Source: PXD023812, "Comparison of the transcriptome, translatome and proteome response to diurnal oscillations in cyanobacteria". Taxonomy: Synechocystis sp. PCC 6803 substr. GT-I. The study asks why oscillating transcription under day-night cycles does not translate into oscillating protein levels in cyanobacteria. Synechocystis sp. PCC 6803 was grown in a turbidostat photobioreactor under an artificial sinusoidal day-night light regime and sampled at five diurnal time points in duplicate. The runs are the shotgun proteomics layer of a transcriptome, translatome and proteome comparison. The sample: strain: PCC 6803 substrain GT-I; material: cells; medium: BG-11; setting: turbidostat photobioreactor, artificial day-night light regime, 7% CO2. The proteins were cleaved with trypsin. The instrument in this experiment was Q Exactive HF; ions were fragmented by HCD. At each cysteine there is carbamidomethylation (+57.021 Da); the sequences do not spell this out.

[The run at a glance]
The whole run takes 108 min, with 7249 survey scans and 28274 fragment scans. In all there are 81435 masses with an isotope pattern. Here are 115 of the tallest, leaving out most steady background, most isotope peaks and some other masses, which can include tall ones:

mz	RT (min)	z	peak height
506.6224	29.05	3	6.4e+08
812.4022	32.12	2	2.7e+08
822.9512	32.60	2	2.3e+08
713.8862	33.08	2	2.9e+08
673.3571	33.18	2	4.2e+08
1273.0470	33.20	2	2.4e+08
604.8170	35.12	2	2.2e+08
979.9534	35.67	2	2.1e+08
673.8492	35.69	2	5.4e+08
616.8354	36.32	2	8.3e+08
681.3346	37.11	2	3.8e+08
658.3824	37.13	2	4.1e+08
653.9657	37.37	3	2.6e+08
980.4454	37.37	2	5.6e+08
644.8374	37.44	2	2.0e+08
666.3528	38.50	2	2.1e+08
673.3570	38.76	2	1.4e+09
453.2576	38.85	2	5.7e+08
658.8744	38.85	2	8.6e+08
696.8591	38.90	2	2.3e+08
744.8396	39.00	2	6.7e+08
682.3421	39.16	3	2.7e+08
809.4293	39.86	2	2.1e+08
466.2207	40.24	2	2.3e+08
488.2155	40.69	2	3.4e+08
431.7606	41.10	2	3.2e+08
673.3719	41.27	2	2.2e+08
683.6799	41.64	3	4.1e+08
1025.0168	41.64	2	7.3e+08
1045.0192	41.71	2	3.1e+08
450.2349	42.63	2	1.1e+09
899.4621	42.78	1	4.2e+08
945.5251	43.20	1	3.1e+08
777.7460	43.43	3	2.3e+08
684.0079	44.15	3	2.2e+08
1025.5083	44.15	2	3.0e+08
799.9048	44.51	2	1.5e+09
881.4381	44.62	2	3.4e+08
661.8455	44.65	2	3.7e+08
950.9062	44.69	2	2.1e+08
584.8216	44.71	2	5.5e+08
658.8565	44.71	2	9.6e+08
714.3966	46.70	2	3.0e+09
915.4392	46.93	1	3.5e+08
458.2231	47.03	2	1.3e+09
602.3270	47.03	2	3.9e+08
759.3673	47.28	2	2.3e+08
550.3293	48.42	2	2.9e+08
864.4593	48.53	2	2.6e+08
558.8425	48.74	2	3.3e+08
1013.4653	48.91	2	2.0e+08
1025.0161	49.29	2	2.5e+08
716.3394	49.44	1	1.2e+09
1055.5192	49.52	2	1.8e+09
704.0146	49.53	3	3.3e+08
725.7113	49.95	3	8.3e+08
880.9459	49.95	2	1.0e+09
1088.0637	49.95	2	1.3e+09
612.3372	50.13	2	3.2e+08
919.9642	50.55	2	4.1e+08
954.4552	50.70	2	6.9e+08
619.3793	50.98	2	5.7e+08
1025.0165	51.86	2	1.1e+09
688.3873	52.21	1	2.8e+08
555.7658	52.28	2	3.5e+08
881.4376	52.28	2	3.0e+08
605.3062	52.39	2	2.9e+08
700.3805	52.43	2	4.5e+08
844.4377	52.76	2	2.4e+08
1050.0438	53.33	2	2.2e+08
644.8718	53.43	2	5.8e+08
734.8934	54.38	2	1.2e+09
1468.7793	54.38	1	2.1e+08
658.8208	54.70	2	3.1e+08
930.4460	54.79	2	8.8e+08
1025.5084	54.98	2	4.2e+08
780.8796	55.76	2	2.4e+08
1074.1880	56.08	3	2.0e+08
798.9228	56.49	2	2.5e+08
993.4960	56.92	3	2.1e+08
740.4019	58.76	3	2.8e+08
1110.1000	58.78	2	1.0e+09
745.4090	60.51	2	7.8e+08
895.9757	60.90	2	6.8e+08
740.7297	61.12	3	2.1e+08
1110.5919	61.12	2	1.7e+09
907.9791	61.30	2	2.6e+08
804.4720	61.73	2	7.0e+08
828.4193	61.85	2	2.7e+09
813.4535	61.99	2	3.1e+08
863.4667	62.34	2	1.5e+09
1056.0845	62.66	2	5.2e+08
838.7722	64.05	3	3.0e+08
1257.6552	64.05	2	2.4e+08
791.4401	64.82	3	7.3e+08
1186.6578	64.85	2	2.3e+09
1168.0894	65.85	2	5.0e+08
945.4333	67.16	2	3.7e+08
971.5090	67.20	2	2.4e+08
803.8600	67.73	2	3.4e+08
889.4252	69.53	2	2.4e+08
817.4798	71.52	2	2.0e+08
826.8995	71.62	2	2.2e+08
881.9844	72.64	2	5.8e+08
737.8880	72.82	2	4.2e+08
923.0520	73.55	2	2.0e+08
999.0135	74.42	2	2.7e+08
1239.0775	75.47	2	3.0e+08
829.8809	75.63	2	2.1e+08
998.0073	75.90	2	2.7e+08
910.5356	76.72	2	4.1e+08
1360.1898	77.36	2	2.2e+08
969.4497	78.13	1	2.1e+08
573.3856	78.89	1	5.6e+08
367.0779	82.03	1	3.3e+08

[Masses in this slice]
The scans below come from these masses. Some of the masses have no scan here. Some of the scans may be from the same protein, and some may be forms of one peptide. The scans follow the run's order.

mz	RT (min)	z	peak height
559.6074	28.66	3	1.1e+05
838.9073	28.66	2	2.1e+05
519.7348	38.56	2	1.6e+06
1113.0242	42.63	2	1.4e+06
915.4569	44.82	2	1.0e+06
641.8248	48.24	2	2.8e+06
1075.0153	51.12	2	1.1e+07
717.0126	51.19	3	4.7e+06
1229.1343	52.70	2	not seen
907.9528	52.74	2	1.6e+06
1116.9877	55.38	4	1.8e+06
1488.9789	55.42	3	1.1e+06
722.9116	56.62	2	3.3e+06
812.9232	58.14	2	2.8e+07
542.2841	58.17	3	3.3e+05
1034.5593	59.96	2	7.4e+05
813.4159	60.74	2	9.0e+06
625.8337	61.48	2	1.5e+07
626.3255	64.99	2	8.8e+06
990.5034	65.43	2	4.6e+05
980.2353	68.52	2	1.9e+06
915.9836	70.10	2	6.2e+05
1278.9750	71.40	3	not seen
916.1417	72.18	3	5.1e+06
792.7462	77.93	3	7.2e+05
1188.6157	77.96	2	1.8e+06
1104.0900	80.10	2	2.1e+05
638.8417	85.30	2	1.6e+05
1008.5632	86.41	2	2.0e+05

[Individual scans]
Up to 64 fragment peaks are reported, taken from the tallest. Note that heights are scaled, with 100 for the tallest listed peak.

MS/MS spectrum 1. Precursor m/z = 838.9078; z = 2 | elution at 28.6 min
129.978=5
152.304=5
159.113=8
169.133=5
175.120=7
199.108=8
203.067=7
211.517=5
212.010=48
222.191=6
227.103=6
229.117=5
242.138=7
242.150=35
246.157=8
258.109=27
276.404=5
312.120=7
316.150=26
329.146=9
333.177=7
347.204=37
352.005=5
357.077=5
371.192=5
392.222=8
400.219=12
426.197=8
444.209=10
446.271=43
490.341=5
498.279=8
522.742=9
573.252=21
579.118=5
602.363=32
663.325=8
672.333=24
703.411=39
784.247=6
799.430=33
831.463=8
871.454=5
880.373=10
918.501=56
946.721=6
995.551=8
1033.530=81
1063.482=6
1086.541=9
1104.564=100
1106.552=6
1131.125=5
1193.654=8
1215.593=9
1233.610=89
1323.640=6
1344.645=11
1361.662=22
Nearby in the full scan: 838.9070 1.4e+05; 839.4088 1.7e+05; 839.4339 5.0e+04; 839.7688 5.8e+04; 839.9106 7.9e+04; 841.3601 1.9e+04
Interpreted peaks:
| m/z | ion |
|---|---|
| 175.120 | y1+ |
| 203.067 | b2+ |
| 229.117 | internal-DI |
| 242.150 | internal-IQ |
| 246.157 | y2+ |
| 258.109 | internal-QE |
| 316.150 | b3+ |
| 329.146 | internal-QEA |
| 347.204 | y3+ |
| 371.192 | internal-IQE |
| 426.197 | b4-H2O+ |
| 444.209 | b4+ |
| 446.271 | y4+ |
| 573.252 | b5+ |
| 602.363 | y6+ |
| 672.333 | y13-H2O++ |
| 703.411 | y7+ |
| 831.463 | y8+ |
| 918.501 | y9+ |
| 1033.530 | y10+ |
| 1104.564 | y11+ |
| 1215.593 | y12-H2O+ |
| 1233.610 | y12+ |
| 1344.645 | y13-NH3+ |
| 1361.662 | y13+ |
Match: SDIQEAN(+0.98)SQTGVVTAR, probability 0.99

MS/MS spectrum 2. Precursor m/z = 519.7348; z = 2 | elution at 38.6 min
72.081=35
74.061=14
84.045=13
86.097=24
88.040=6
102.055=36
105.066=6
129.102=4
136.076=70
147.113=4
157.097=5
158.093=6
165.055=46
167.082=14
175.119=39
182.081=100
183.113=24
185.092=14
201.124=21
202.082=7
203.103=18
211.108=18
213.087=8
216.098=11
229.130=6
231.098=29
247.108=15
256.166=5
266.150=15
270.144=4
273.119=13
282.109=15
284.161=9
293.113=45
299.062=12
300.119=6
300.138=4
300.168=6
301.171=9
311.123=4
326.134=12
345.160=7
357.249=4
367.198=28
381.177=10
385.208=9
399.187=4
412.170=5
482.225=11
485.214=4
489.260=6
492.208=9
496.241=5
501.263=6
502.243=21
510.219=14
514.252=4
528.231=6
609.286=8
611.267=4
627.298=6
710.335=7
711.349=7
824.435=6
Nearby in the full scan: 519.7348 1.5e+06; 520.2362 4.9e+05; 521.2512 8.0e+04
Interpreted peaks:
| m/z | ion |
|---|---|
| 72.081 | immonium V |
| 74.061 | immonium T |
| 84.045 | immonium E-H2O |
| 88.040 | immonium D |
| 102.055 | a1+ |
| 136.076 | immonium Y |
| 157.097 | internal-PS-CO |
| 167.082 | internal-PS-H2O |
| 182.081 | y1+ |
| 185.092 | internal-PS |
| 201.124 | a2+ |
| 203.103 | internal-TE-CO |
| 211.108 | b2-H2O+ |
| 213.087 | internal-DP |
| 231.098 | internal-TE |
| 266.150 | internal-PSV-H2O |
| 282.109 | internal-DPS-H2O |
| 284.161 | internal-PSV |
| 293.113 | y2-H2O+ |
| 300.119 | internal-DPS |
| 311.123 | y2+ |
| 326.134 | b3-H2O+ |
| 385.208 | internal-PSVT |
| 399.187 | internal-VDPS |
| 412.170 | y3+ |
| 510.219 | b5-H2O+ |
| 514.252 | internal-PSVTE |
| 528.231 | b5+ |
| 609.286 | b6-H2O+ |
| 627.298 | b6+ |
| 710.335 | b7-H2O+ |
Match: EVDPSVTEY, probability 0.99

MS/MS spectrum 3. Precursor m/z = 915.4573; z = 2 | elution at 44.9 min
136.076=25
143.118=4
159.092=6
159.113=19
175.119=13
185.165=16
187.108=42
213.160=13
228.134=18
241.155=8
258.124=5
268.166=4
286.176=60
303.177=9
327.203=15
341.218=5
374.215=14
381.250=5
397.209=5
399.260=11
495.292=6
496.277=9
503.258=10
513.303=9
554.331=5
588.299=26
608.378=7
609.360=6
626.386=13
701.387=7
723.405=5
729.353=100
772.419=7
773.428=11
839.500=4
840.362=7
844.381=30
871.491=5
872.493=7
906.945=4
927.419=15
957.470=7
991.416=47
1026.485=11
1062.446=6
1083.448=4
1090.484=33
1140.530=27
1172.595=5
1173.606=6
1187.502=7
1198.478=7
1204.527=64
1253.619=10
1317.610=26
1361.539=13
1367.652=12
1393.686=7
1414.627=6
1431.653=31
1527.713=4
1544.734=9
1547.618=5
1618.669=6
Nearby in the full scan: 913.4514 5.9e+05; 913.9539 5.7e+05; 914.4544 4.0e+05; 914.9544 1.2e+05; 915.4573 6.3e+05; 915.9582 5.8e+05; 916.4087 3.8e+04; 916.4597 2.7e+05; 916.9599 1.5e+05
Interpreted peaks:
| m/z | ion |
|---|---|
| 159.113 | a2+ |
| 175.119 | y1+ |
| 185.165 | internal-VL-CO |
| 187.108 | b2+ |
| 213.160 | internal-VL |
| 228.134 | internal-LN |
| 268.166 | b3-H2O+ |
| 286.176 | b3+ |
| 303.177 | y2+ |
| 327.203 | internal-VLN |
| 341.218 | internal-LNL |
| 374.215 | y3+ |
| 381.250 | b4-H2O+ |
| 399.260 | b4+ |
| 495.292 | b5-H2O+ |
| 496.277 | b5-NH3+ |
| 503.258 | y4+ |
| 513.303 | b5+ |
| 608.378 | b6-H2O+ |
| 609.360 | b6-NH3+ |
| 626.386 | b6+ |
| 723.405 | b7-NH3+ |
| 729.353 | y6+ |
| 839.500 | b8+ |
| 844.381 | y7+ |
| 906.945 | prec-NH3++ |
| 927.419 | y8-CH4SO+ |
| 991.416 | y8+ |
| 1026.485 | y9-CH4SO+ |
| 1090.484 | y9+ |
| 1140.530 | y10-CH4SO+ |
| 1187.502 | y10-NH3+ |
| 1204.527 | y10+ |
| 1253.619 | y11-CH4SO+ |
| 1317.610 | y11+ |
| 1367.652 | y12-CH4SO+ |
| 1414.627 | y12-NH3+ |
| 1431.653 | y12+ |
| 1544.734 | y13+ |
Match: SVVLNLNVM(+15.99)DPEEAQR, probability 0.99

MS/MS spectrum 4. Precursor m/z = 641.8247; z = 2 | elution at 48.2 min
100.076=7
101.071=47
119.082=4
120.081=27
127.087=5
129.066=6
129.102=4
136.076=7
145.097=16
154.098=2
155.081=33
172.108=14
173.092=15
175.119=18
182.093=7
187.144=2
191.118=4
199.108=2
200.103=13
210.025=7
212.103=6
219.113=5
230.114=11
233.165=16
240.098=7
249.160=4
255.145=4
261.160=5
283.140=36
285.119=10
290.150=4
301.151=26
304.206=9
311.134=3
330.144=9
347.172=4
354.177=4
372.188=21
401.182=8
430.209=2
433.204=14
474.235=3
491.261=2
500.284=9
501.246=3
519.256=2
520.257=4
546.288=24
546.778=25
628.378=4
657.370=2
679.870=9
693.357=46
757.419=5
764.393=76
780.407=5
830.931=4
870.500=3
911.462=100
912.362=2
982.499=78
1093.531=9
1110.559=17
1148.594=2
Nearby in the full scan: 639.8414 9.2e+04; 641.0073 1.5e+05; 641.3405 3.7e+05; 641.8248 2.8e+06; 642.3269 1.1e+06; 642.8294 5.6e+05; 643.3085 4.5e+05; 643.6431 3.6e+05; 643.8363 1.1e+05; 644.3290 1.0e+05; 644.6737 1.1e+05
Interpreted peaks:
| m/z | ion |
|---|---|
| 101.071 | immonium Q |
| 120.081 | immonium F |
| 145.097 | a2+ |
| 155.081 | b2-H2O+ |
| 172.108 | internal-QA-CO |
| 173.092 | b2+ |
| 175.119 | y1+ |
| 191.118 | internal-AF-CO |
| 200.103 | internal-QA |
| 212.103 | internal-TQ-H2O |
| 219.113 | internal-AF |
| 230.114 | internal-TQ |
| 233.165 | internal-FL-CO |
| 261.160 | internal-FL |
| 283.140 | b3-H2O+ |
| 290.150 | internal-AFA |
| 301.151 | b3+ |
| 347.172 | internal-QAF |
| 354.177 | b4-H2O+ |
| 372.188 | b4+ |
| 433.204 | y3+ |
| 491.261 | a5+ |
| 501.246 | b5-H2O+ |
| 519.256 | b5+ |
| 546.288 | y4+ |
| 546.778 | y9-H2O++ |
| 693.357 | y5+ |
| 764.393 | y6+ |
| 911.462 | y7+ |
| 982.499 | y8+ |
| 1093.531 | y9-NH3+ |
| 1110.559 | y9+ |
Match: ATQAFAFLEER, probability 0.99

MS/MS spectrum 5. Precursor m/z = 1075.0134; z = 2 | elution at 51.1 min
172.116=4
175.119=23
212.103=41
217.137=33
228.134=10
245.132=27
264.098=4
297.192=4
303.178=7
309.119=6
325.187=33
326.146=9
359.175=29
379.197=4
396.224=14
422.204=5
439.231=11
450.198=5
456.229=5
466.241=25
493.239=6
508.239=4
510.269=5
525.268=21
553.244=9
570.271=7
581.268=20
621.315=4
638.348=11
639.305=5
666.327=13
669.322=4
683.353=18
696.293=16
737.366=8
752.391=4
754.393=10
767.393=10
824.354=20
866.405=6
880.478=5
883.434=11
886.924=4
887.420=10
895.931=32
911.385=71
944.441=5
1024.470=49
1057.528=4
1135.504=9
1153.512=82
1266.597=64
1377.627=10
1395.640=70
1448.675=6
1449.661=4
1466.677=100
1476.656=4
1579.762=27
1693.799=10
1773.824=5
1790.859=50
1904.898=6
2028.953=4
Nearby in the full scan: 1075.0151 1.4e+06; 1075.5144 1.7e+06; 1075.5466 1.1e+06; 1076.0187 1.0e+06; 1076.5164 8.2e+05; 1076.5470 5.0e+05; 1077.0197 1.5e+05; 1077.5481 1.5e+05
Interpreted peaks:
| m/z | ion |
|---|---|
| 175.119 | y1+ |
| 212.103 | internal-NP |
| 217.137 | a2+ |
| 228.134 | internal-LN |
| 245.132 | b2+ |
| 303.178 | y2+ |
| 325.187 | internal-LNP |
| 326.146 | internal-NPN |
| 359.175 | b3+ |
| 396.224 | internal-PNLA |
| 439.231 | internal-LNPN |
| 456.229 | b4+ |
| 466.241 | y3+ |
| 525.268 | internal-PNLAE |
| 553.244 | b5-NH3+ |
| 570.271 | b5+ |
| 581.268 | y4+ |
| 638.348 | internal-PNLAEI |
| 666.327 | b6-NH3+ |
| 683.353 | b6+ |
| 696.293 | y5+ |
| 737.366 | b7-NH3+ |
| 754.393 | b7+ |
| 824.354 | y6+ |
| 866.405 | b8-NH3+ |
| 883.434 | b8+ |
| 886.924 | y15-H2O++ |
| 887.420 | y15-NH3++ |
| 895.931 | y15++ |
| 911.385 | y7+ |
| 944.441 | y16-NH3++ |
| 1024.470 | y8+ |
| 1135.504 | y9-H2O+ |
| 1153.512 | y9+ |
| 1266.597 | y10+ |
| 1377.627 | y11-H2O+ |
| 1395.640 | y11+ |
| 1448.675 | y12-H2O+ |
| 1449.661 | y12-NH3+ |
| 1466.677 | y12+ |
| 1579.762 | y13+ |
| 1693.799 | y14+ |
| 1773.824 | y15-NH3+ |
| 1790.859 | y15+ |
| 1904.898 | y16+ |
Match: MLNPNLAEIELSQDDYQR, probability 0.99

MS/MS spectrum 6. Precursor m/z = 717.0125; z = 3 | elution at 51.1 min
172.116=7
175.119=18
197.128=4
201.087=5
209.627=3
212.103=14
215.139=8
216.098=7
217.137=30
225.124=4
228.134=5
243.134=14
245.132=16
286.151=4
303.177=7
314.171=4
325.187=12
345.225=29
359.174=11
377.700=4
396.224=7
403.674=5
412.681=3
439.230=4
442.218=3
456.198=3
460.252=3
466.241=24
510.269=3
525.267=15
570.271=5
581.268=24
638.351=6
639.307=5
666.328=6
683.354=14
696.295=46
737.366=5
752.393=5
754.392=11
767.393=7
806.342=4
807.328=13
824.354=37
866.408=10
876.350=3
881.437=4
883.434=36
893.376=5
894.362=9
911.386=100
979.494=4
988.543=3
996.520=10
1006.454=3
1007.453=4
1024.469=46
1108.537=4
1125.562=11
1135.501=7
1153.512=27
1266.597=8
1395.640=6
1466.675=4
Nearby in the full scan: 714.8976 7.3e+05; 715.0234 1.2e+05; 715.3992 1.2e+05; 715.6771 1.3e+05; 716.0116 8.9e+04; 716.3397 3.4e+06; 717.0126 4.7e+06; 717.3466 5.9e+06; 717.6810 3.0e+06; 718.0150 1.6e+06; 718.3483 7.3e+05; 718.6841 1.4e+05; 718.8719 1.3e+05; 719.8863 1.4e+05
Same neutral mass as scan 5, in a different charge state and at about the same time. Recurring here: that scan's y5+, y6+, y7+, y8+, y9+, y10+, y11+ and y12+.
Interpreted peaks:
| m/z | ion |
|---|---|
| 175.119 | y1+ |
| 201.087 | internal-AE |
| 212.103 | internal-NP |
| 215.139 | internal-EI-CO |
| 216.098 | internal-SQ |
| 217.137 | a2+ |
| 225.124 | internal-EI-H2O |
| 228.134 | internal-LN |
| 243.134 | internal-EI |
| 245.132 | b2+ |
| 286.151 | y2-NH3+ |
| 303.177 | y2+ |
| 314.171 | internal-LAE |
| 325.187 | internal-LNP |
| 359.174 | b3+ |
| 396.224 | internal-PNLA |
| 403.674 | y6-H2O++ |
| 412.681 | y6++ |
| 439.230 | internal-LNPN |
| 456.198 | y7++ |
| 466.241 | y3+ |
| 525.267 | internal-PNLAE |
| 570.271 | b5+ |
| 581.268 | y4+ |
| 638.351 | internal-PNLAEI |
| 666.328 | b6-NH3+ |
| 683.354 | b6+ |
| 696.295 | y5+ |
| 737.366 | b7-NH3+ |
| 754.392 | b7+ |
| 806.342 | y6-H2O+ |
| 807.328 | y6-NH3+ |
| 824.354 | y6+ |
| 866.408 | b8-NH3+ |
| 883.434 | b8+ |
| 893.376 | y7-H2O+ |
| 894.362 | y7-NH3+ |
| 911.386 | y7+ |
| 979.494 | b9-NH3+ |
| 996.520 | b9+ |
| 1006.454 | y8-H2O+ |
| 1007.453 | y8-H2O+ 13C |
| 1024.469 | y8+ |
| 1108.537 | b10-NH3+ |
| 1125.562 | b10+ |
| 1135.501 | y9-H2O+ |
| 1153.512 | y9+ |
| 1266.597 | y10+ |
| 1395.640 | y11+ |
| 1466.675 | y12+ |
Match: MLNPNLAEIELSQDDYQR, probability 0.99

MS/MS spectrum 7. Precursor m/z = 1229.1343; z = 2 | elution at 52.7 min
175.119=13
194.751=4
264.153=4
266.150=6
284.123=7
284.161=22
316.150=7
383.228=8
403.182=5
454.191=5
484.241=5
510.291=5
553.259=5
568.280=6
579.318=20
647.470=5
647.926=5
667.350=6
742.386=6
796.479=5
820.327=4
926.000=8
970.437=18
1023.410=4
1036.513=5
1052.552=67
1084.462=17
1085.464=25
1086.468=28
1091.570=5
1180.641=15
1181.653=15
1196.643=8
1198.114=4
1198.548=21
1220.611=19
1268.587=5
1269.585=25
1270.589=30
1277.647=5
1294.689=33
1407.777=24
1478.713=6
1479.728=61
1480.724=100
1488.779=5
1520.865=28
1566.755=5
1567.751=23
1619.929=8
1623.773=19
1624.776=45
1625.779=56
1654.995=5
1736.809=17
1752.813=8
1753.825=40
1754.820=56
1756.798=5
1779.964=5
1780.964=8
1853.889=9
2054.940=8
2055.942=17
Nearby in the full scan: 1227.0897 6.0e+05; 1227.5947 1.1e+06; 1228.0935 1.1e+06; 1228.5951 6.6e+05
Interpreted peaks:
| m/z | ion |
|---|---|
| 175.119 | y1+ |
| 579.318 | y5+ |
| 742.386 | y6+ |
| 820.327 | b7-H2O+ |
| 926.000 | y16++ |
| 1052.552 | y9+ |
| 1180.641 | y10+ |
| 1181.653 | y10+ 13C |
| 1220.611 | prec-NH3++ |
| 1277.647 | y11-NH3+ |
| 1294.689 | y11+ |
| 1407.777 | y12+ |
| 1520.865 | y13+ |
| 1619.929 | y14+ |
| 1779.964 | y15+ |
| 1780.964 | y15+ 13C |
Match: YLTNDACVLLNKPNVYGSIFR, probability 0.99

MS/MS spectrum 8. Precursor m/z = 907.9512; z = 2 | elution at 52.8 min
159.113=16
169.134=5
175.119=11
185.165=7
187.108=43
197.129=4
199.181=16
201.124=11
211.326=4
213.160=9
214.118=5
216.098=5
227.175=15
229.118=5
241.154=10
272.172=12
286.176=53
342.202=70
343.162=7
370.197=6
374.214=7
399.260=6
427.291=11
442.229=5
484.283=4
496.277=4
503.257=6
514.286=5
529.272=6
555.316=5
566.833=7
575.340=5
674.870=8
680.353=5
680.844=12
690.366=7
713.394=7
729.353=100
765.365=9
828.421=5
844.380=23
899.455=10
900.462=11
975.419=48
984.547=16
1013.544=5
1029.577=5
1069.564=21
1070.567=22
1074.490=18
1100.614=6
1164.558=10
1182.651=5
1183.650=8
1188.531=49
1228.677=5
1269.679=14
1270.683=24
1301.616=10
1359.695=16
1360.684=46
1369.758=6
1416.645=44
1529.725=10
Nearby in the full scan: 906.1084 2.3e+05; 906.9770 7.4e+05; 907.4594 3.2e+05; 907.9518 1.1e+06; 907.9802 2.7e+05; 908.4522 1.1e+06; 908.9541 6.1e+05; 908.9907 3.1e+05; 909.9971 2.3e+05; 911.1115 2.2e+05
Compared with scan 3, this peptide measures about 15.01 Da lighter. Recurring here: scan 3's b2+, b3+, b4+, y1+, y3+, y4+, y6+ and y7+. Moved by the same mass: scan 3's y12+ to 1416.645, y13+ to 1529.725.
Interpreted peaks:
| m/z | ion |
|---|---|
| 159.113 | a2+ |
| 175.119 | y1+ |
| 185.165 | internal-VL-CO |
| 187.108 | b2+ |
| 201.124 | internal-LN(+0.98)-CO |
| 213.160 | internal-VL |
| 214.118 | internal-NV |
| 229.118 | internal-LN(+0.98) |
| 286.176 | b3+ |
| 342.202 | internal-LN(+0.98)L |
| 343.162 | internal-N(+0.98)LN |
| 374.214 | y3+ |
| 399.260 | b4+ |
| 442.229 | internal-N(+0.98)LNV |
| 496.277 | b5-H2O+ |
| 503.257 | y4+ |
| 514.286 | b5+ |
| 729.353 | y6+ |
| 765.365 | y13++ |
| 844.380 | y7+ |
| 975.419 | y8+ |
| 1074.490 | y9+ |
| 1188.531 | y10+ |
| 1301.616 | y11+ |
| 1416.645 | y12+ |
| 1529.725 | y13+ |
Match: SVVLN(+0.98)LNVMDPEEAQR, probability 0.99

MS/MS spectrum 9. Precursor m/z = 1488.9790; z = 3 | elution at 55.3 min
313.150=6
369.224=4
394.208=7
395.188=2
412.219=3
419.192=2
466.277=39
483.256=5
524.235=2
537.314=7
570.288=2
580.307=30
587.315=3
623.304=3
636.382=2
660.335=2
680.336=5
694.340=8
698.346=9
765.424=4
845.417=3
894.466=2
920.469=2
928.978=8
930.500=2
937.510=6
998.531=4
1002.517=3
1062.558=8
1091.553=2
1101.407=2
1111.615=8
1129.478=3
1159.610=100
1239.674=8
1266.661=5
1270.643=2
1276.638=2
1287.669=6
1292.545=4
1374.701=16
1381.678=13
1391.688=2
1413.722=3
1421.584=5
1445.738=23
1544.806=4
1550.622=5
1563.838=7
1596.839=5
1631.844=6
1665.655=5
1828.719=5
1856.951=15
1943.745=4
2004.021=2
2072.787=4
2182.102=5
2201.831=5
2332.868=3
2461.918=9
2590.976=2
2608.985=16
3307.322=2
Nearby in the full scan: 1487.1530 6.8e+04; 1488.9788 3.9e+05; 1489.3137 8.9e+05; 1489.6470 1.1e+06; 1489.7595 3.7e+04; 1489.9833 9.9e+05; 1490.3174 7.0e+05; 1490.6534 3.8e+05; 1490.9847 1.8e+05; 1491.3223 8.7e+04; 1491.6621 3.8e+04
Interpreted peaks:
| m/z | ion |
|---|---|
| 313.150 | internal-PQS |
| 369.224 | y3+ |
| 394.208 | internal-QPPA |
| 412.219 | internal-PQSV |
| 419.192 | b4+ |
| 466.277 | y4+ |
| 483.256 | y9++ |
| 524.235 | internal-PPAEE |
| 537.314 | y5+ |
| 570.288 | internal-PQSVAS |
| 580.307 | y11++ |
| 623.304 | internal-PPAEEV |
| 636.382 | y6+ |
| 765.424 | y7+ |
| 894.466 | y8+ |
| 920.469 | y18-NH3++ |
| 928.978 | y18++ |
| 1002.517 | y19++ |
| 1062.558 | y10+ |
| 1129.478 | b10+ |
| 1159.610 | y11+ |
| 1270.643 | y12-NH3+ |
| 1287.669 | y12+ |
| 1292.545 | b11+ |
| 1374.701 | y13+ |
| 1421.584 | b12+ |
| 1445.738 | y14+ |
| 1544.806 | y15+ |
| 1550.622 | b13+ |
| 1631.844 | y16+ |
| 1665.655 | b14+ |
| 1828.719 | b15+ |
| 1856.951 | y18+ |
| 1943.745 | b16+ |
| 2004.021 | y19+ |
| 2072.787 | b17+ |
| 2201.831 | b18+ |
| 2332.868 | b19+ |
| 2461.918 | b20+ |
| 2590.976 | b21-H2O+ |
| 2608.985 | b21+ |
Match: DFVGISEHDEYEEDYDEEMEFPQSVASQPPAEEVAPPPR, probability 0.99

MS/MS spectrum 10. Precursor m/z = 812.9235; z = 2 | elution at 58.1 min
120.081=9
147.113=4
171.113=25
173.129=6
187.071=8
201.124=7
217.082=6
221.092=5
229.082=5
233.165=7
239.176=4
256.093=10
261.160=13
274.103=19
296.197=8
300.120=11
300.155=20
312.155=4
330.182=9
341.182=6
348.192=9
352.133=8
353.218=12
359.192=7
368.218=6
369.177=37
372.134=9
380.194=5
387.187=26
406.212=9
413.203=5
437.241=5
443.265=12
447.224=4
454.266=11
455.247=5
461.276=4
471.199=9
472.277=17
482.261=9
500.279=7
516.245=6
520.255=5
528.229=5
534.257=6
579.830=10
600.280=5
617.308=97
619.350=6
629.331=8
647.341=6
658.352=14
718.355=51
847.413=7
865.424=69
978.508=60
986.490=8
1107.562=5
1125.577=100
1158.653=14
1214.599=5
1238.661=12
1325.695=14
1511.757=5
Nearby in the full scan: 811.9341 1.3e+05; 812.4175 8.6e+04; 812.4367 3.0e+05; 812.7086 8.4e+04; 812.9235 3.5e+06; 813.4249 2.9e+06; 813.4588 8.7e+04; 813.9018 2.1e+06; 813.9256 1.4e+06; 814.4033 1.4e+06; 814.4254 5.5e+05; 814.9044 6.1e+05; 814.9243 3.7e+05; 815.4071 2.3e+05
Interpreted peaks:
| m/z | ion |
|---|---|
| 120.081 | immonium F |
| 147.113 | y1+ |
| 171.113 | b2+ |
| 173.129 | internal-SI-CO |
| 187.071 | internal-GE |
| 201.124 | internal-SI |
| 217.082 | internal-ES |
| 233.165 | internal-IF-CO |
| 256.093 | internal-GES-H2O |
| 261.160 | internal-IF |
| 274.103 | internal-GES |
| 300.155 | b3+ |
| 330.182 | internal-SIF-H2O |
| 348.192 | internal-SIF |
| 359.192 | a4+ |
| 369.177 | b4-H2O+ |
| 372.134 | internal-PNC |
| 387.187 | b4+ |
| 406.212 | y3+ |
| 461.276 | internal-SIFL |
| 471.199 | internal-PNCV |
| 482.261 | b5-H2O+ |
| 520.255 | y4+ |
| 600.280 | y5-NH3+ |
| 617.308 | y5+ |
| 629.331 | b6-H2O+ |
| 647.341 | b6+ |
| 718.355 | y6+ |
| 847.413 | y7-H2O+ |
| 865.424 | y7+ |
| 978.508 | y8+ |
| 1107.562 | y9-H2O+ |
| 1125.577 | y9+ |
| 1238.661 | y10+ |
| 1325.695 | y11+ |
| 1511.757 | y13+ |
Match: IGESIFLFTPNCVK, probability 0.99

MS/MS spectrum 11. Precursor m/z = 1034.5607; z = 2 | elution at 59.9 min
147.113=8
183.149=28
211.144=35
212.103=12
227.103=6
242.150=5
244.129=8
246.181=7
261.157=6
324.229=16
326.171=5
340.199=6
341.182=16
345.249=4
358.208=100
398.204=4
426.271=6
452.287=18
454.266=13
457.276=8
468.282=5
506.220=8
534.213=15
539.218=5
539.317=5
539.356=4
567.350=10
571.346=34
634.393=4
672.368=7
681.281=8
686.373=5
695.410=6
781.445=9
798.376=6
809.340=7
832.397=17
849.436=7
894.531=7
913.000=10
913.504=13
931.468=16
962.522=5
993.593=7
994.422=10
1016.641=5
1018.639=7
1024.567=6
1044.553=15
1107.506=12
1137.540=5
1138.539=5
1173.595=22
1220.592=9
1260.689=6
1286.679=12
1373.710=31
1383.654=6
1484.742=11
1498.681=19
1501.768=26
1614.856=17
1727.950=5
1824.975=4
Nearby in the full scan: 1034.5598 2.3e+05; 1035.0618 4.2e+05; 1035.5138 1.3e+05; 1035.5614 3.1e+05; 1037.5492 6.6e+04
Interpreted peaks:
| m/z | ion |
|---|---|
| 147.113 | y1+ |
| 183.149 | internal-PI-CO |
| 211.144 | internal-PI |
| 212.103 | internal-PN |
| 242.150 | internal-IQ |
| 244.129 | b3+ |
| 261.157 | y2+ |
| 324.229 | internal-PII |
| 340.199 | y3-H2O+ |
| 341.182 | b4+ |
| 358.208 | y3+ |
| 426.271 | a5+ |
| 452.287 | internal-PIIQ |
| 454.266 | b5+ |
| 457.276 | y4+ |
| 539.317 | internal-PIIQS |
| 539.356 | a6+ |
| 567.350 | b6+ |
| 672.368 | y6+ |
| 695.410 | b7+ |
| 832.397 | y7+ |
| 913.000 | y16++ |
| 913.504 | y16++ 13C |
| 931.468 | y8+ |
| 1024.567 | b10+ |
| 1044.553 | y9+ |
| 1173.595 | y10+ |
| 1286.679 | y11+ |
| 1373.710 | y12+ |
| 1484.742 | y13-NH3+ |
| 1501.768 | y13+ |
| 1614.856 | y14+ |
| 1727.950 | y15+ |
| 1824.975 | y16+ |
Match: SGVPIIQSLEIVCNTVPNK, probability 0.99

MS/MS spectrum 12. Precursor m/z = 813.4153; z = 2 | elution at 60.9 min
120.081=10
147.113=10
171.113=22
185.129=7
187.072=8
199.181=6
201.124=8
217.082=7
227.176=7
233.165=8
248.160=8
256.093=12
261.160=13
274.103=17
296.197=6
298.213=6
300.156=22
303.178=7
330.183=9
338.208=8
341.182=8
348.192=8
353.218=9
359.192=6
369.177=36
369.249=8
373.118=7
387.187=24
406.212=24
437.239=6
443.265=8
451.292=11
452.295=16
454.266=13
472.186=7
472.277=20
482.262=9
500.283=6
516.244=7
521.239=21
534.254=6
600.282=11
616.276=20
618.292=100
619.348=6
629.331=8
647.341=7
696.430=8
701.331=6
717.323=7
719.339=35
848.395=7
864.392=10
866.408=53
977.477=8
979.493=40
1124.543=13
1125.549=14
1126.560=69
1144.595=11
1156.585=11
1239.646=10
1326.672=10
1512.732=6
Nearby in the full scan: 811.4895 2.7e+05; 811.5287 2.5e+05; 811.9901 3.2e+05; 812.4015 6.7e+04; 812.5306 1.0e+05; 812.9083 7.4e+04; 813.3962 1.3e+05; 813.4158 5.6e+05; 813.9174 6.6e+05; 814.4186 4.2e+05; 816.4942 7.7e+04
Compared with scan 10, the neutral mass is about 0.98 Da heavier. Shared peaks include that scan's b2+, b3+, b4+, b6+, y1+ and y3+. Moved by the same mass: scan 10's y4+ to 521.239, y5+ to 618.292, y6+ to 719.339, y7+ to 866.408, y8+ to 979.493.
Interpreted peaks:
| m/z | ion |
|---|---|
| 120.081 | immonium F |
| 147.113 | y1+ |
| 171.113 | b2+ |
| 187.072 | internal-GE |
| 201.124 | internal-SI |
| 217.082 | internal-ES |
| 233.165 | internal-IF-CO |
| 256.093 | internal-GES-H2O |
| 261.160 | internal-IF |
| 274.103 | internal-GES |
| 300.156 | b3+ |
| 330.183 | internal-SIF-H2O |
| 348.192 | internal-SIF |
| 359.192 | a4+ |
| 369.177 | b4-H2O+ |
| 373.118 | internal-PN(+0.98)C |
| 387.187 | b4+ |
| 406.212 | y3+ |
| 472.186 | internal-PN(+0.98)CV |
| 482.262 | b5-H2O+ |
| 521.239 | y4+ |
| 618.292 | y5+ |
| 619.348 | a6+ |
| 629.331 | b6-H2O+ |
| 647.341 | b6+ |
| 701.331 | y6-H2O+ |
| 719.339 | y6+ |
| 848.395 | y7-H2O+ |
| 866.408 | y7+ |
| 979.493 | y8+ |
| 1126.560 | y9+ |
| 1239.646 | y10+ |
| 1326.672 | y11+ |
| 1512.732 | y13+ |
Match: IGESIFLFTPN(+0.98)CVK, probability 0.99

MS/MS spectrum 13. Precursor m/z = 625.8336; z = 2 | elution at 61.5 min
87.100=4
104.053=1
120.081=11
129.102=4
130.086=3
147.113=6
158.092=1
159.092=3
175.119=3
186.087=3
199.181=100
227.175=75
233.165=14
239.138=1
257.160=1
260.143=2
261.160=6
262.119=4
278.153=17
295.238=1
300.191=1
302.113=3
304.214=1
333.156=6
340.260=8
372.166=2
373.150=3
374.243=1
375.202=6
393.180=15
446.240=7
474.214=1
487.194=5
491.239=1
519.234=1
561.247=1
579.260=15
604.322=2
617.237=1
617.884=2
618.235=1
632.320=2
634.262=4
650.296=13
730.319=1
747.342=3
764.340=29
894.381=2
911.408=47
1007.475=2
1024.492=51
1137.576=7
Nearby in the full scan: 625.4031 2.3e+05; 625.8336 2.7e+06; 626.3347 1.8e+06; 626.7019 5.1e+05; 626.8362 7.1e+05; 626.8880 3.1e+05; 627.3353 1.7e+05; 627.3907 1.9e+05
Interpreted peaks:
| m/z | ion |
|---|---|
| 104.053 | immonium M |
| 120.081 | immonium F |
| 129.102 | y1-H2O+ |
| 130.086 | y1-NH3+ |
| 147.113 | y1+ |
| 158.092 | internal-NA-CO |
| 159.092 | immonium W |
| 186.087 | internal-NA |
| 199.181 | a2+ |
| 227.175 | b2+ |
| 233.165 | internal-LF-CO |
| 260.143 | y2-H2O+ |
| 261.160 | internal-LF |
| 262.119 | internal-FN |
| 278.153 | y2+ |
| 302.113 | internal-WD |
| 333.156 | internal-FNA |
| 340.260 | b3+ |
| 372.166 | internal-NAW |
| 373.150 | internal-AWD |
| 374.243 | internal-LLF |
| 375.202 | internal-LFN |
| 393.180 | y3+ |
| 446.240 | internal-LFNA |
| 487.194 | internal-NAWD |
| 519.234 | internal-FNAW |
| 561.247 | y4-H2O+ |
| 579.260 | y4+ |
| 650.296 | y5+ |
| 764.340 | y6+ |
| 894.381 | y7-NH3+ |
| 911.408 | y7+ |
| 1007.475 | y8-NH3+ |
| 1024.492 | y8+ |
| 1137.576 | y9+ |
Match: LLLFNAWDMK, probability 0.99

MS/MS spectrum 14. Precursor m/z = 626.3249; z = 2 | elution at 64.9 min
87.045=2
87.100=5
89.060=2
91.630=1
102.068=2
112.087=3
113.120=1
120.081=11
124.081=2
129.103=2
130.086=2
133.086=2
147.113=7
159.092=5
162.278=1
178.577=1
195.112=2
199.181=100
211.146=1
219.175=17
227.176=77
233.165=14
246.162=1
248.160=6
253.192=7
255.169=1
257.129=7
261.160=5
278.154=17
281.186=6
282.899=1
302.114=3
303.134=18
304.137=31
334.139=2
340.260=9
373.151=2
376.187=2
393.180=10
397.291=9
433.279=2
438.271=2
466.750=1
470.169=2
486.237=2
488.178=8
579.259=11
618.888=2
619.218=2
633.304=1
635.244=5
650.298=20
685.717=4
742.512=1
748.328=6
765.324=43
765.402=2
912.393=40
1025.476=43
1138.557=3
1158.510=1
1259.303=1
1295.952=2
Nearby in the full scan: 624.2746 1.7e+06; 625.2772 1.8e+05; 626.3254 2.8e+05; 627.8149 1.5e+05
Compared with scan 13, the neutral mass is about 0.98 Da heavier. Shared peaks include scan 13's b2+, b3+, y1+, y2+, y3+, y4+ and y5+. Shifted by that mass: scan 13's y6+ to 765.324, y7+ to 912.393, y8+ to 1025.476, y9+ to 1138.557.
Interpreted peaks:
| m/z | ion |
|---|---|
| 120.081 | immonium F |
| 129.103 | y1-H2O+ |
| 130.086 | y1-NH3+ |
| 147.113 | y1+ |
| 159.092 | immonium W |
| 199.181 | a2+ |
| 227.176 | b2+ |
| 233.165 | internal-LF-CO |
| 261.160 | internal-LF |
| 278.154 | y2+ |
| 302.114 | internal-WD |
| 334.139 | internal-FN(+0.98)A |
| 340.260 | b3+ |
| 373.151 | internal-N(+0.98)AW |
| 376.187 | internal-LFN(+0.98) |
| 393.180 | y3+ |
| 488.178 | internal-N(+0.98)AWD |
| 579.259 | y4+ |
| 650.298 | y5+ |
| 765.324 | y6+ |
| 912.393 | y7+ |
| 1025.476 | y8+ |
| 1138.557 | y9+ |
Match: LLLFN(+0.98)AWDMK, probability 0.99

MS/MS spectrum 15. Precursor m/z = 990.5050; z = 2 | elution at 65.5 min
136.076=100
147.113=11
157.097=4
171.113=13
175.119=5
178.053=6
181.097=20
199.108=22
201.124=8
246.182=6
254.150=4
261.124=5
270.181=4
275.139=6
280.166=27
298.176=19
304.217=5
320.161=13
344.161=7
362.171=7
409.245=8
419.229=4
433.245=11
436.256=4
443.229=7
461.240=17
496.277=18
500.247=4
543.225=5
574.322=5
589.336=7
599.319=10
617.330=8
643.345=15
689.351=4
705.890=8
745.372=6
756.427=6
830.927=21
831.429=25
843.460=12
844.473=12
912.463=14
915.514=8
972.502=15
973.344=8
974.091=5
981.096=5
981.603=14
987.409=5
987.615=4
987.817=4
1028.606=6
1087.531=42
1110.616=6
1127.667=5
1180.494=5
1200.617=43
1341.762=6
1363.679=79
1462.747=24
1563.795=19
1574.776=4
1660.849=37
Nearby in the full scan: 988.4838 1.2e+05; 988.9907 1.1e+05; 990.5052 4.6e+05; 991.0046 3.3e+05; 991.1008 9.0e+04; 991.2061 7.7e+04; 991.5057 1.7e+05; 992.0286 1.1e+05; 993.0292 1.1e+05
Interpreted peaks:
| m/z | ion |
|---|---|
| 136.076 | immonium Y |
| 147.113 | y1+ |
| 157.097 | b2+ |
| 171.113 | internal-PT-CO |
| 181.097 | internal-PT-H2O |
| 199.108 | internal-PT |
| 201.124 | internal-TV |
| 246.182 | y2+ |
| 261.124 | internal-YP |
| 280.166 | internal-PTV-H2O |
| 298.176 | internal-PTV |
| 320.161 | b3+ |
| 344.161 | internal-YPT-H2O |
| 362.171 | internal-YPT |
| 409.245 | y3+ |
| 461.240 | internal-VYPT |
| 496.277 | y4+ |
| 500.247 | b5-H2O+ |
| 574.322 | internal-PTVYL |
| 589.336 | a6+ |
| 599.319 | b6-H2O+ |
| 617.330 | b6+ |
| 643.345 | y5+ |
| 689.351 | internal-PTVYLD |
| 756.427 | y6+ |
| 830.927 | y14++ |
| 831.429 | y14++ 13C |
| 843.460 | y7+ |
| 912.463 | y15++ |
| 972.502 | y8+ |
| 1087.531 | y9+ |
| 1200.617 | y10+ |
| 1363.679 | y11+ |
| 1462.747 | y12+ |
| 1563.795 | y13+ |
| 1660.849 | y14+ |
Match: GVYPTVYLDESLFSYVK, probability 0.99

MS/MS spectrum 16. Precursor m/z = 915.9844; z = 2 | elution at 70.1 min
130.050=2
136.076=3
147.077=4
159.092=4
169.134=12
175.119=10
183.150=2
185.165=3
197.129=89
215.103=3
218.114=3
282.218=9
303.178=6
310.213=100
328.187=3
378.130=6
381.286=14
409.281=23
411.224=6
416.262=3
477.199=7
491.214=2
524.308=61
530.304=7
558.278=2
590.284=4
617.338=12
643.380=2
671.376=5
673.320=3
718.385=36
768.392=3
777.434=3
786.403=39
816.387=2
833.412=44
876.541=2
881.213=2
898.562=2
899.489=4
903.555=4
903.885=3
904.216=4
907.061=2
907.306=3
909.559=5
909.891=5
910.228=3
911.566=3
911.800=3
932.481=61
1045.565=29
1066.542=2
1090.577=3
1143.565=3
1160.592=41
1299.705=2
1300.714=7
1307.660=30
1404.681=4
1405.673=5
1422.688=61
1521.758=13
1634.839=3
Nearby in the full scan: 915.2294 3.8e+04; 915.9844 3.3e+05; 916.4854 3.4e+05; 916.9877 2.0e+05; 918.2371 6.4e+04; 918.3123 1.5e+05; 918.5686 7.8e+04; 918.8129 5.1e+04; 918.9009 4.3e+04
Interpreted peaks:
| m/z | ion |
|---|---|
| 169.134 | a2+ |
| 175.119 | y1+ |
| 197.129 | b2+ |
| 215.103 | internal-VD |
| 282.218 | a3+ |
| 303.178 | y2+ |
| 310.213 | b3+ |
| 328.187 | internal-LVD |
| 378.130 | internal-DFD |
| 381.286 | a4+ |
| 409.281 | b4+ |
| 416.262 | y3+ |
| 477.199 | internal-VDFD |
| 491.214 | internal-DFDI |
| 524.308 | b5+ |
| 530.304 | y4+ |
| 617.338 | y5+ |
| 643.380 | a6+ |
| 671.376 | b6+ |
| 718.385 | y6+ |
| 768.392 | b7-H2O+ |
| 786.403 | b7+ |
| 816.387 | y7-NH3+ |
| 833.412 | y7+ |
| 899.489 | b8+ |
| 932.481 | y8+ |
| 1045.565 | y9+ |
| 1143.565 | y10-NH3+ |
| 1160.592 | y10+ |
| 1307.660 | y11+ |
| 1404.681 | y12-H2O+ |
| 1405.673 | y12-NH3+ |
| 1422.688 | y12+ |
| 1521.758 | y13+ |
| 1634.839 | y14+ |
Match: (+26.02)-IGLVDFDIVDTSNLQR, probability 0.90

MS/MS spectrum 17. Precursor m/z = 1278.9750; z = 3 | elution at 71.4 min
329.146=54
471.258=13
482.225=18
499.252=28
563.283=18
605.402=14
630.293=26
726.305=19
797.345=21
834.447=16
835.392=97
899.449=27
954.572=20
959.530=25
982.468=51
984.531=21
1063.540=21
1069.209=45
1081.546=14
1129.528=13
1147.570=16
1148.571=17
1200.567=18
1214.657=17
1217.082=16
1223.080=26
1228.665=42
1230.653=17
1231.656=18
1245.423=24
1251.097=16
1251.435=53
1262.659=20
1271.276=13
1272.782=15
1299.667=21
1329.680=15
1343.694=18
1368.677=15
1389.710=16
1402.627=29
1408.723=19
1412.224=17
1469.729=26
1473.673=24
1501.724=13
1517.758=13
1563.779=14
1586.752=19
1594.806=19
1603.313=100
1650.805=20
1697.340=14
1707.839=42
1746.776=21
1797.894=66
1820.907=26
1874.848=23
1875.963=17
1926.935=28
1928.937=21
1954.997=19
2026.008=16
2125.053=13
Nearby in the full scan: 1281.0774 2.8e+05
Interpreted peaks:
| m/z | ion |
|---|---|
| 329.146 | b3+ |
| 471.258 | a5+ |
| 482.225 | b5-NH3+ |
| 499.252 | b5+ |
| 630.293 | b6+ |
| 899.449 | y15++ |
| 954.572 | y8+ |
| 1214.657 | y10+ |
| 1329.680 | y11+ |
| 1412.224 | y25++ |
| 1469.729 | y26++ |
| 1517.758 | y27-NH3++ |
| 1563.779 | y13+ |
| 1594.806 | y29-NH3++ |
| 1603.313 | y29++ |
| 1650.805 | b31-H2O++ |
| 1697.340 | y31++ |
| 1797.894 | y15+ |
| 1926.935 | y16+ |
| 2026.008 | y17+ |
| 2125.053 | y18+ |
Match: NN(+0.98)VIGMPGIN(+0.98)NSVAEVVVVEPHSFDEMPQVIQTLR, probability 0.65 / N(+0.98)NVIGMPGIN(+0.98)NSVAEVVVVEPHSFDEMPQVIQTLR, probability 0.15 / NN(+0.98)VIGMPGINN(+0.98)SVAEVVVVEPHSFDEMPQVIQTLR, probability 0.10 / another sequence or form, probability 0.10
The peaks do not settle the modification site.

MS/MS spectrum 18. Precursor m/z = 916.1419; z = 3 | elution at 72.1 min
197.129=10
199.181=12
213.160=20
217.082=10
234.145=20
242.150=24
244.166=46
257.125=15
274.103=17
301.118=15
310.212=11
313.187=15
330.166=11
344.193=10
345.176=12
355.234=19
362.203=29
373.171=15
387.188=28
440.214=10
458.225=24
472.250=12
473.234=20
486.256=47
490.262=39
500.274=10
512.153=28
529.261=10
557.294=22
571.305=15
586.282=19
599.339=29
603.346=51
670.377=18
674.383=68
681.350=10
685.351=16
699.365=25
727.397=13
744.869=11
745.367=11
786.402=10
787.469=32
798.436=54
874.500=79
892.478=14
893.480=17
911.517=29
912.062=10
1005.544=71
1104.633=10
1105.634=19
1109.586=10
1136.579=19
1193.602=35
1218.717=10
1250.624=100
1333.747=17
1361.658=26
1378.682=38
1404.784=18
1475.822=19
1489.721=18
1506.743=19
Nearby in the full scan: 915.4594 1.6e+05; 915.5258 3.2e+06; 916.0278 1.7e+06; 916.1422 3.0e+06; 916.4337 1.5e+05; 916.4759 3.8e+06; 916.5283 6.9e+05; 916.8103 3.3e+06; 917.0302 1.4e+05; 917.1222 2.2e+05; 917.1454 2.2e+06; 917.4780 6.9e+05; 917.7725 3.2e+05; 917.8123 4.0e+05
Interpreted peaks:
| m/z | ion |
|---|---|
| 213.160 | b2+ |
| 217.082 | internal-SE |
| 234.145 | y2+ |
| 242.150 | internal-IQ |
| 257.125 | internal-QQ |
| 274.103 | internal-SDA |
| 313.187 | internal-ALQ |
| 330.166 | internal-ISE |
| 344.193 | y3-H2O+ |
| 345.176 | y3-NH3+ |
| 362.203 | y3+ |
| 387.188 | internal-ISDA |
| 458.225 | internal-SEIQ |
| 472.250 | y4-H2O+ |
| 473.234 | y4-NH3+ |
| 486.256 | b5+ |
| 490.262 | y4+ |
| 599.339 | b6+ |
| 603.346 | y5+ |
| 670.377 | b7+ |
| 674.383 | y6+ |
| 727.397 | b8+ |
| 744.869 | y14-H2O++ |
| 745.367 | y14-NH3++ |
| 787.469 | y7+ |
| 798.436 | b9+ |
| 874.500 | y8+ |
| 911.517 | b10+ |
| 1005.544 | y9+ |
| 1109.586 | b12-H2O+ |
| 1136.579 | y10+ |
| 1193.602 | y11+ |
| 1250.624 | y12+ |
| 1361.658 | y13-NH3+ |
| 1378.682 | y13+ |
| 1489.721 | y14-NH3+ |
| 1506.743 | y14+ |
Match: VISDAIAGAISEIQQGGMMSLALQQSK, probability 0.99

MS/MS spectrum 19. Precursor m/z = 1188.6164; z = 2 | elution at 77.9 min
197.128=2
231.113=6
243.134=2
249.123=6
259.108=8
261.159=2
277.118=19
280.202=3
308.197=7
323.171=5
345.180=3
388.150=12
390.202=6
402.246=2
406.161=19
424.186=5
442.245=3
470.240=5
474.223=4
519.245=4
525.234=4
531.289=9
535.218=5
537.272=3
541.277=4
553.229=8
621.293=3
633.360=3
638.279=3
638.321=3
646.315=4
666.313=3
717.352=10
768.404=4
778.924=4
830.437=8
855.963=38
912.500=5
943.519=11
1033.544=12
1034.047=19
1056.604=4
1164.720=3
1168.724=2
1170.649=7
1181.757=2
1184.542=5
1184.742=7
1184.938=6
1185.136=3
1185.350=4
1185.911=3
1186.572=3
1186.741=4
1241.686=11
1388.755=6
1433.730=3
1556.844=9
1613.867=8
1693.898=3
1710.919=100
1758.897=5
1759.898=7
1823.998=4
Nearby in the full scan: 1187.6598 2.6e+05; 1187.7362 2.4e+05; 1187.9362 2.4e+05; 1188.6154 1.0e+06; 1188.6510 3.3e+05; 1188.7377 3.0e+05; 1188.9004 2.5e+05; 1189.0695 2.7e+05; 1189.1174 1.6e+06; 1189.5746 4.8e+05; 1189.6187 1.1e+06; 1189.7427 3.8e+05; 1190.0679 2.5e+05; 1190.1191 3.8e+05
Interpreted peaks:
| m/z | ion |
|---|---|
| 243.134 | internal-EI |
| 249.123 | a2+ |
| 259.108 | b2-H2O+ |
| 261.159 | internal-FL |
| 277.118 | b2+ |
| 323.171 | internal-PGPA |
| 388.150 | b3-H2O+ |
| 390.202 | internal-EFL |
| 402.246 | y3+ |
| 406.161 | b3+ |
| 424.186 | internal-FEF |
| 470.240 | internal-PGPAF |
| 525.234 | a4+ |
| 531.289 | y4+ |
| 535.218 | b4-H2O+ |
| 537.272 | internal-FEFL |
| 541.277 | internal-PGPAFA |
| 553.229 | b4+ |
| 638.321 | a5+ |
| 646.315 | y5+ |
| 666.313 | b5+ |
| 717.352 | y6+ |
| 778.924 | y14++ |
| 830.437 | y7+ |
| 855.963 | y16++ |
| 912.500 | y17++ |
| 943.519 | y8+ |
| 1056.604 | y9+ |
| 1170.649 | y10+ |
| 1241.686 | y11+ |
| 1388.755 | y12+ |
| 1556.844 | y14+ |
| 1613.867 | y15+ |
| 1693.898 | y16-NH3+ |
| 1710.919 | y16+ |
| 1823.998 | y17+ |
Match: EFEFLPGPAFANILLADEINR, probability 0.99

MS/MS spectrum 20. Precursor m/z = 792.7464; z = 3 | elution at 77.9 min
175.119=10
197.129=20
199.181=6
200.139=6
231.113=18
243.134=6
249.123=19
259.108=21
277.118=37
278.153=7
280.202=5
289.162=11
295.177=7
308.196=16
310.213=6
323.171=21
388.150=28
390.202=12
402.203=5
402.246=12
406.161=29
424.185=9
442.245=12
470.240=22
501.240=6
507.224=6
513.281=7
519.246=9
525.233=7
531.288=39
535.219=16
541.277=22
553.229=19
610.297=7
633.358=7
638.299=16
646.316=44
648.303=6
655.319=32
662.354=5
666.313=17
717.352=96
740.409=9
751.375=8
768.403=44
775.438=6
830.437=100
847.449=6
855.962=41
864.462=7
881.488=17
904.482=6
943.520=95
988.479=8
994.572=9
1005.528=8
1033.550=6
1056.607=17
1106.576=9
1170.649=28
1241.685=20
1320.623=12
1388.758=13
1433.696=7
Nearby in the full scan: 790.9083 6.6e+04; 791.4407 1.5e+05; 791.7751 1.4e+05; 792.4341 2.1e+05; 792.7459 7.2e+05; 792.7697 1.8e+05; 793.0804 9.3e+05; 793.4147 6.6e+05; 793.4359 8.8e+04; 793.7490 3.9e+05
Same neutral mass as scan 19, in a different charge state and at about the same time. Shared peaks include that scan's y6+, y7+, y8+, y9+, y10+, y11+, y12+ and y16++.
Interpreted peaks:
| m/z | ion |
|---|---|
| 175.119 | y1+ |
| 243.134 | internal-EI |
| 249.123 | a2+ |
| 259.108 | b2-H2O+ |
| 277.118 | b2+ |
| 289.162 | y2+ |
| 323.171 | internal-PGPA |
| 388.150 | b3-H2O+ |
| 390.202 | internal-EFL |
| 402.246 | y3+ |
| 406.161 | b3+ |
| 424.185 | internal-FEF |
| 470.240 | internal-PGPAF |
| 513.281 | y4-H2O+ |
| 525.233 | a4+ |
| 531.288 | y4+ |
| 535.219 | b4-H2O+ |
| 541.277 | internal-PGPAFA |
| 553.229 | b4+ |
| 646.316 | y5+ |
| 648.303 | b5-H2O+ |
| 666.313 | b5+ |
| 717.352 | y6+ |
| 830.437 | y7+ |
| 847.449 | y16-NH3++ |
| 855.962 | y16++ |
| 943.520 | y8+ |
| 988.479 | b9+ |
| 1056.607 | y9+ |
| 1170.649 | y10+ |
| 1241.685 | y11+ |
| 1320.623 | b12+ |
| 1388.758 | y12+ |
Match: EFEFLPGPAFANILLADEINR, probability 0.99

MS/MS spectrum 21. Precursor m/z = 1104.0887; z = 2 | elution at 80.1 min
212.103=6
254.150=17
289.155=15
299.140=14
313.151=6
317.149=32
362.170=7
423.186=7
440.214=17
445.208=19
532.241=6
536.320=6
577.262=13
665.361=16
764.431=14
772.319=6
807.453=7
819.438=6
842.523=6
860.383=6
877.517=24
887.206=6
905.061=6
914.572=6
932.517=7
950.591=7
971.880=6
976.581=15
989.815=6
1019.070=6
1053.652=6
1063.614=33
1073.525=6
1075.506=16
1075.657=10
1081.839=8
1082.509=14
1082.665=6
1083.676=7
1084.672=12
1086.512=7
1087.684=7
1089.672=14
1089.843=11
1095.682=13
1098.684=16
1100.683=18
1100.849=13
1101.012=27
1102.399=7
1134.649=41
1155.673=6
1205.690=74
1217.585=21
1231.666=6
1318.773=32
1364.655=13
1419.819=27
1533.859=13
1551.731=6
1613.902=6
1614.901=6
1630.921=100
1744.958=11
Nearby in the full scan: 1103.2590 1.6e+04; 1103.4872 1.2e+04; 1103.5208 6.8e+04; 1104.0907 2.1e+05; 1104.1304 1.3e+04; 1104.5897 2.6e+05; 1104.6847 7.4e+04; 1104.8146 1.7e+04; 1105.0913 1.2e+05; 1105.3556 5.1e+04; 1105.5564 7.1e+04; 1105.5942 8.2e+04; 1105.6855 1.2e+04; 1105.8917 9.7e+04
Interpreted peaks:
| m/z | ion |
|---|---|
| 212.103 | internal-NP |
| 313.151 | internal-TNP |
| 362.170 | b3+ |
| 445.208 | b4-H2O+ |
| 536.320 | y4+ |
| 577.262 | b5+ |
| 665.361 | y5+ |
| 764.431 | y6+ |
| 807.453 | y15-NH3++ |
| 877.517 | y7+ |
| 976.581 | y8+ |
| 1063.614 | y9+ |
| 1073.525 | b10+ |
| 1134.649 | y10+ |
| 1205.690 | y11+ |
| 1318.773 | y12+ |
| 1419.819 | y13+ |
| 1533.859 | y14+ |
| 1613.902 | y15-NH3+ |
| 1614.901 | y15-NH3+ 13C |
| 1630.921 | y15+ |
| 1744.958 | y16+ |
Match: VDFTNPNTLAASVLVETLFR, probability 0.99

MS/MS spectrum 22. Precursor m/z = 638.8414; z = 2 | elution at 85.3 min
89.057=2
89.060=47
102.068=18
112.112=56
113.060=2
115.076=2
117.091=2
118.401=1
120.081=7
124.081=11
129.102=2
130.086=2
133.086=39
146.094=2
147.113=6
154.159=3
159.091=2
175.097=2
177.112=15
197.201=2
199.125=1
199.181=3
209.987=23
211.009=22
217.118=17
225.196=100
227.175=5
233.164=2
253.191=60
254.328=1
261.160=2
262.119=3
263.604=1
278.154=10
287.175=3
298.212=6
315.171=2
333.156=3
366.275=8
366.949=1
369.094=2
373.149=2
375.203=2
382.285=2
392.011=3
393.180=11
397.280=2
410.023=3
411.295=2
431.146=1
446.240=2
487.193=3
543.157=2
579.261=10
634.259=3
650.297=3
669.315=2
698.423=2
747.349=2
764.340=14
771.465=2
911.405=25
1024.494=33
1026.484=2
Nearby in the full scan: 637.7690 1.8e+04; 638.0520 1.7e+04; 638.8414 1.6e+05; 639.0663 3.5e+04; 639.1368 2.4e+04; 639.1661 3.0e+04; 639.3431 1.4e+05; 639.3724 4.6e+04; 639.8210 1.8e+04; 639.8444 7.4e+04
Relative to scan 13, the neutral mass is about 26.02 Da heavier. The peaks in common include that scan's y1+, y2+, y3+, y4+, y5+, y6+, y7+ and y8+. Shifted by that mass: that scan's b2+ to 253.191, b3+ to 366.275.
Interpreted peaks:
| m/z | ion |
|---|---|
| 112.112 | a1+ |
| 120.081 | immonium F |
| 129.102 | y1-H2O+ |
| 130.086 | y1-NH3+ |
| 147.113 | y1+ |
| 159.091 | immonium W |
| 199.181 | internal-LL-CO |
| 225.196 | a2+ |
| 227.175 | internal-LL |
| 233.164 | internal-LF-CO |
| 253.191 | b2+ |
| 261.160 | internal-LF |
| 262.119 | internal-FN |
| 278.154 | y2+ |
| 333.156 | internal-FNA |
| 366.275 | b3+ |
| 373.149 | internal-AWD |
| 375.203 | internal-LFN |
| 393.180 | y3+ |
| 446.240 | internal-LFNA |
| 487.193 | internal-NAWD |
| 579.261 | y4+ |
| 650.297 | y5+ |
| 698.423 | b6+ |
| 764.340 | y6+ |
| 911.405 | y7+ |
| 1024.494 | y8+ |
Match: (+26.02)-LLLFNAWDMK, probability 0.85 / another sequence or form, probability 0.15

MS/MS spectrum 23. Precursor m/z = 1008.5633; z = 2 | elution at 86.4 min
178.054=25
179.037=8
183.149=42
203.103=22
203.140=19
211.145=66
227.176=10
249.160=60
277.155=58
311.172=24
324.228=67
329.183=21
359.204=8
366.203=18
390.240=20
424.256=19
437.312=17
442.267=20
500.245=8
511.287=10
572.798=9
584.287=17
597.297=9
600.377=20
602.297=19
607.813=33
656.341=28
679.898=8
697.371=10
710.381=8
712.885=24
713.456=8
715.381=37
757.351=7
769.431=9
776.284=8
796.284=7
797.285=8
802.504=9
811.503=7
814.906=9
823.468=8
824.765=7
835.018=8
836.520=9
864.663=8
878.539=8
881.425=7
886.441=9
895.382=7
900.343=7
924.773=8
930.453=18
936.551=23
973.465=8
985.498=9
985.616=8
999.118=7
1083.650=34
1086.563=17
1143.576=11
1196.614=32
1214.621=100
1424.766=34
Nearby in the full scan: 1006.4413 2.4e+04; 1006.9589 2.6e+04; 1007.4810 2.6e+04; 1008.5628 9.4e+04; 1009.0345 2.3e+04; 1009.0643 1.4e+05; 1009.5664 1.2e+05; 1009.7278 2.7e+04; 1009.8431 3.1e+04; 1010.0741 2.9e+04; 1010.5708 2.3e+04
Interpreted peaks:
| m/z | ion |
|---|---|
| 203.140 | y2+ |
| 311.172 | b4-H2O+ |
| 324.228 | internal-PLL |
| 329.183 | b4+ |
| 366.203 | y3+ |
| 390.240 | internal-LLY |
| 424.256 | b5-H2O+ |
| 437.312 | internal-PLLL |
| 442.267 | b5+ |
| 584.287 | b6-H2O+ |
| 600.377 | internal-PLLLY |
| 602.297 | b6+ |
| 697.371 | b7-H2O+ |
| 713.456 | internal-PLLLYL |
| 715.381 | b7+ |
| 802.504 | y7+ |
| 1086.563 | b12+ |
| 1143.576 | b13+ |
| 1196.614 | b14-H2O+ |
| 1214.621 | b14+ |
| 1424.766 | b16+ |
Match: AASVLCIGSGGLGAPLLLYLA, probability 0.99

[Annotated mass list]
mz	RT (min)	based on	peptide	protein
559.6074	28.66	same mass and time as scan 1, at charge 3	SDIQEAN(+0.98)SQTGVVTAR	Slr0250 protein (P72709)
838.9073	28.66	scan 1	SDIQEAN(+0.98)SQTGVVTAR	Slr0250 protein (P72709)
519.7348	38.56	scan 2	EVDPSVTEY	moeB
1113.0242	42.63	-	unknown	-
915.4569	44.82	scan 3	SVVLNLNVM(+15.99)DPEEAQR	sepF
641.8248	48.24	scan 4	ATQAFAFLEER	moxR
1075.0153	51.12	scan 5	MLNPNLAEIELSQDDYQR	moeB
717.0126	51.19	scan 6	MLNPNLAEIELSQDDYQR	moeB
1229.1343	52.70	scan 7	YLTNDACVLLNKPNVYGSIFR	moeB
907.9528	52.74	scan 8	SVVLN(+0.98)LNVMDPEEAQR	sepF
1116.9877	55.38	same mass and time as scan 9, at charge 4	DFVGISEHDEYEEDYDEEMEFPQSVASQPPAEEVAPPPR	sepF
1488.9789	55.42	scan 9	DFVGISEHDEYEEDYDEEMEFPQSVASQPPAEEVAPPPR	sepF
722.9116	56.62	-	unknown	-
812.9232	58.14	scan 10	IGESIFLFTPNCVK	sepF
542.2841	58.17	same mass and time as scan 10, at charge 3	IGESIFLFTPNCVK	sepF
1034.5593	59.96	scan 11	SGVPIIQSLEIVCNTVPNK	pilC
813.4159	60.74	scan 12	IGESIFLFTPN(+0.98)CVK	sepF
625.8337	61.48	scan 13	LLLFNAWDMK	moeB
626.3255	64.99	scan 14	LLLFN(+0.98)AWDMK	moeB
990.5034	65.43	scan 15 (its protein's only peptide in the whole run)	GVYPTVYLDESLFSYVK	Slr0468 protein (Q55165) (rests on one peptide)
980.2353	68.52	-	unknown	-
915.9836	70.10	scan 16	(+26.02)-IGLVDFDIVDTSNLQR	moeB
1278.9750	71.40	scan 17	NN(+0.98)VIGMPGIN(+0.98)NSVAEVVVVEPHSFDEMPQVIQTLR (site uncertain)	sepF
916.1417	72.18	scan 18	VISDAIAGAISEIQQGGMMSLALQQSK	pilC
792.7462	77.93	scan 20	EFEFLPGPAFANILLADEINR	moxR
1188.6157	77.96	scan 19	EFEFLPGPAFANILLADEINR	moxR
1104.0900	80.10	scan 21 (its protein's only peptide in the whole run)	VDFTNPNTLAASVLVETLFR	menD (rests on one peptide)
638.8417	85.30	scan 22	(+26.02)-LLLFNAWDMK	moeB
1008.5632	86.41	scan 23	AASVLCIGSGGLGAPLLLYLA	moeB

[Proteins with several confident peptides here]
- Scans 2, 5, 6, 7, 13, 14, 16, 22 and 23: 6 peptides of Probable adenylyltransferase/sulfurtransferase MoeZ (moeB, P74344). These scans cover residues 1-18, 38-58, 65-80, 143-163, 231-240 and 384-392 of its 392 residues.
- Scans 3, 8, 9, 10, 12 and 17: 4 peptides of Cell division protein SepF (sepF, P73376). These scans cover residues 8-46, 66-100, 104-119 and 138-151 of its 186 residues.
- Scans 4, 19 and 20: 2 peptides of MoxR protein (moxR, Q55419). These scans cover residues 87-107 and 252-262 of its 303 residues.
- Scans 11 and 18: 2 peptides of Pilin biogenesis protein (pilC, P74465). These scans cover residues 177-222 of its 298 residues.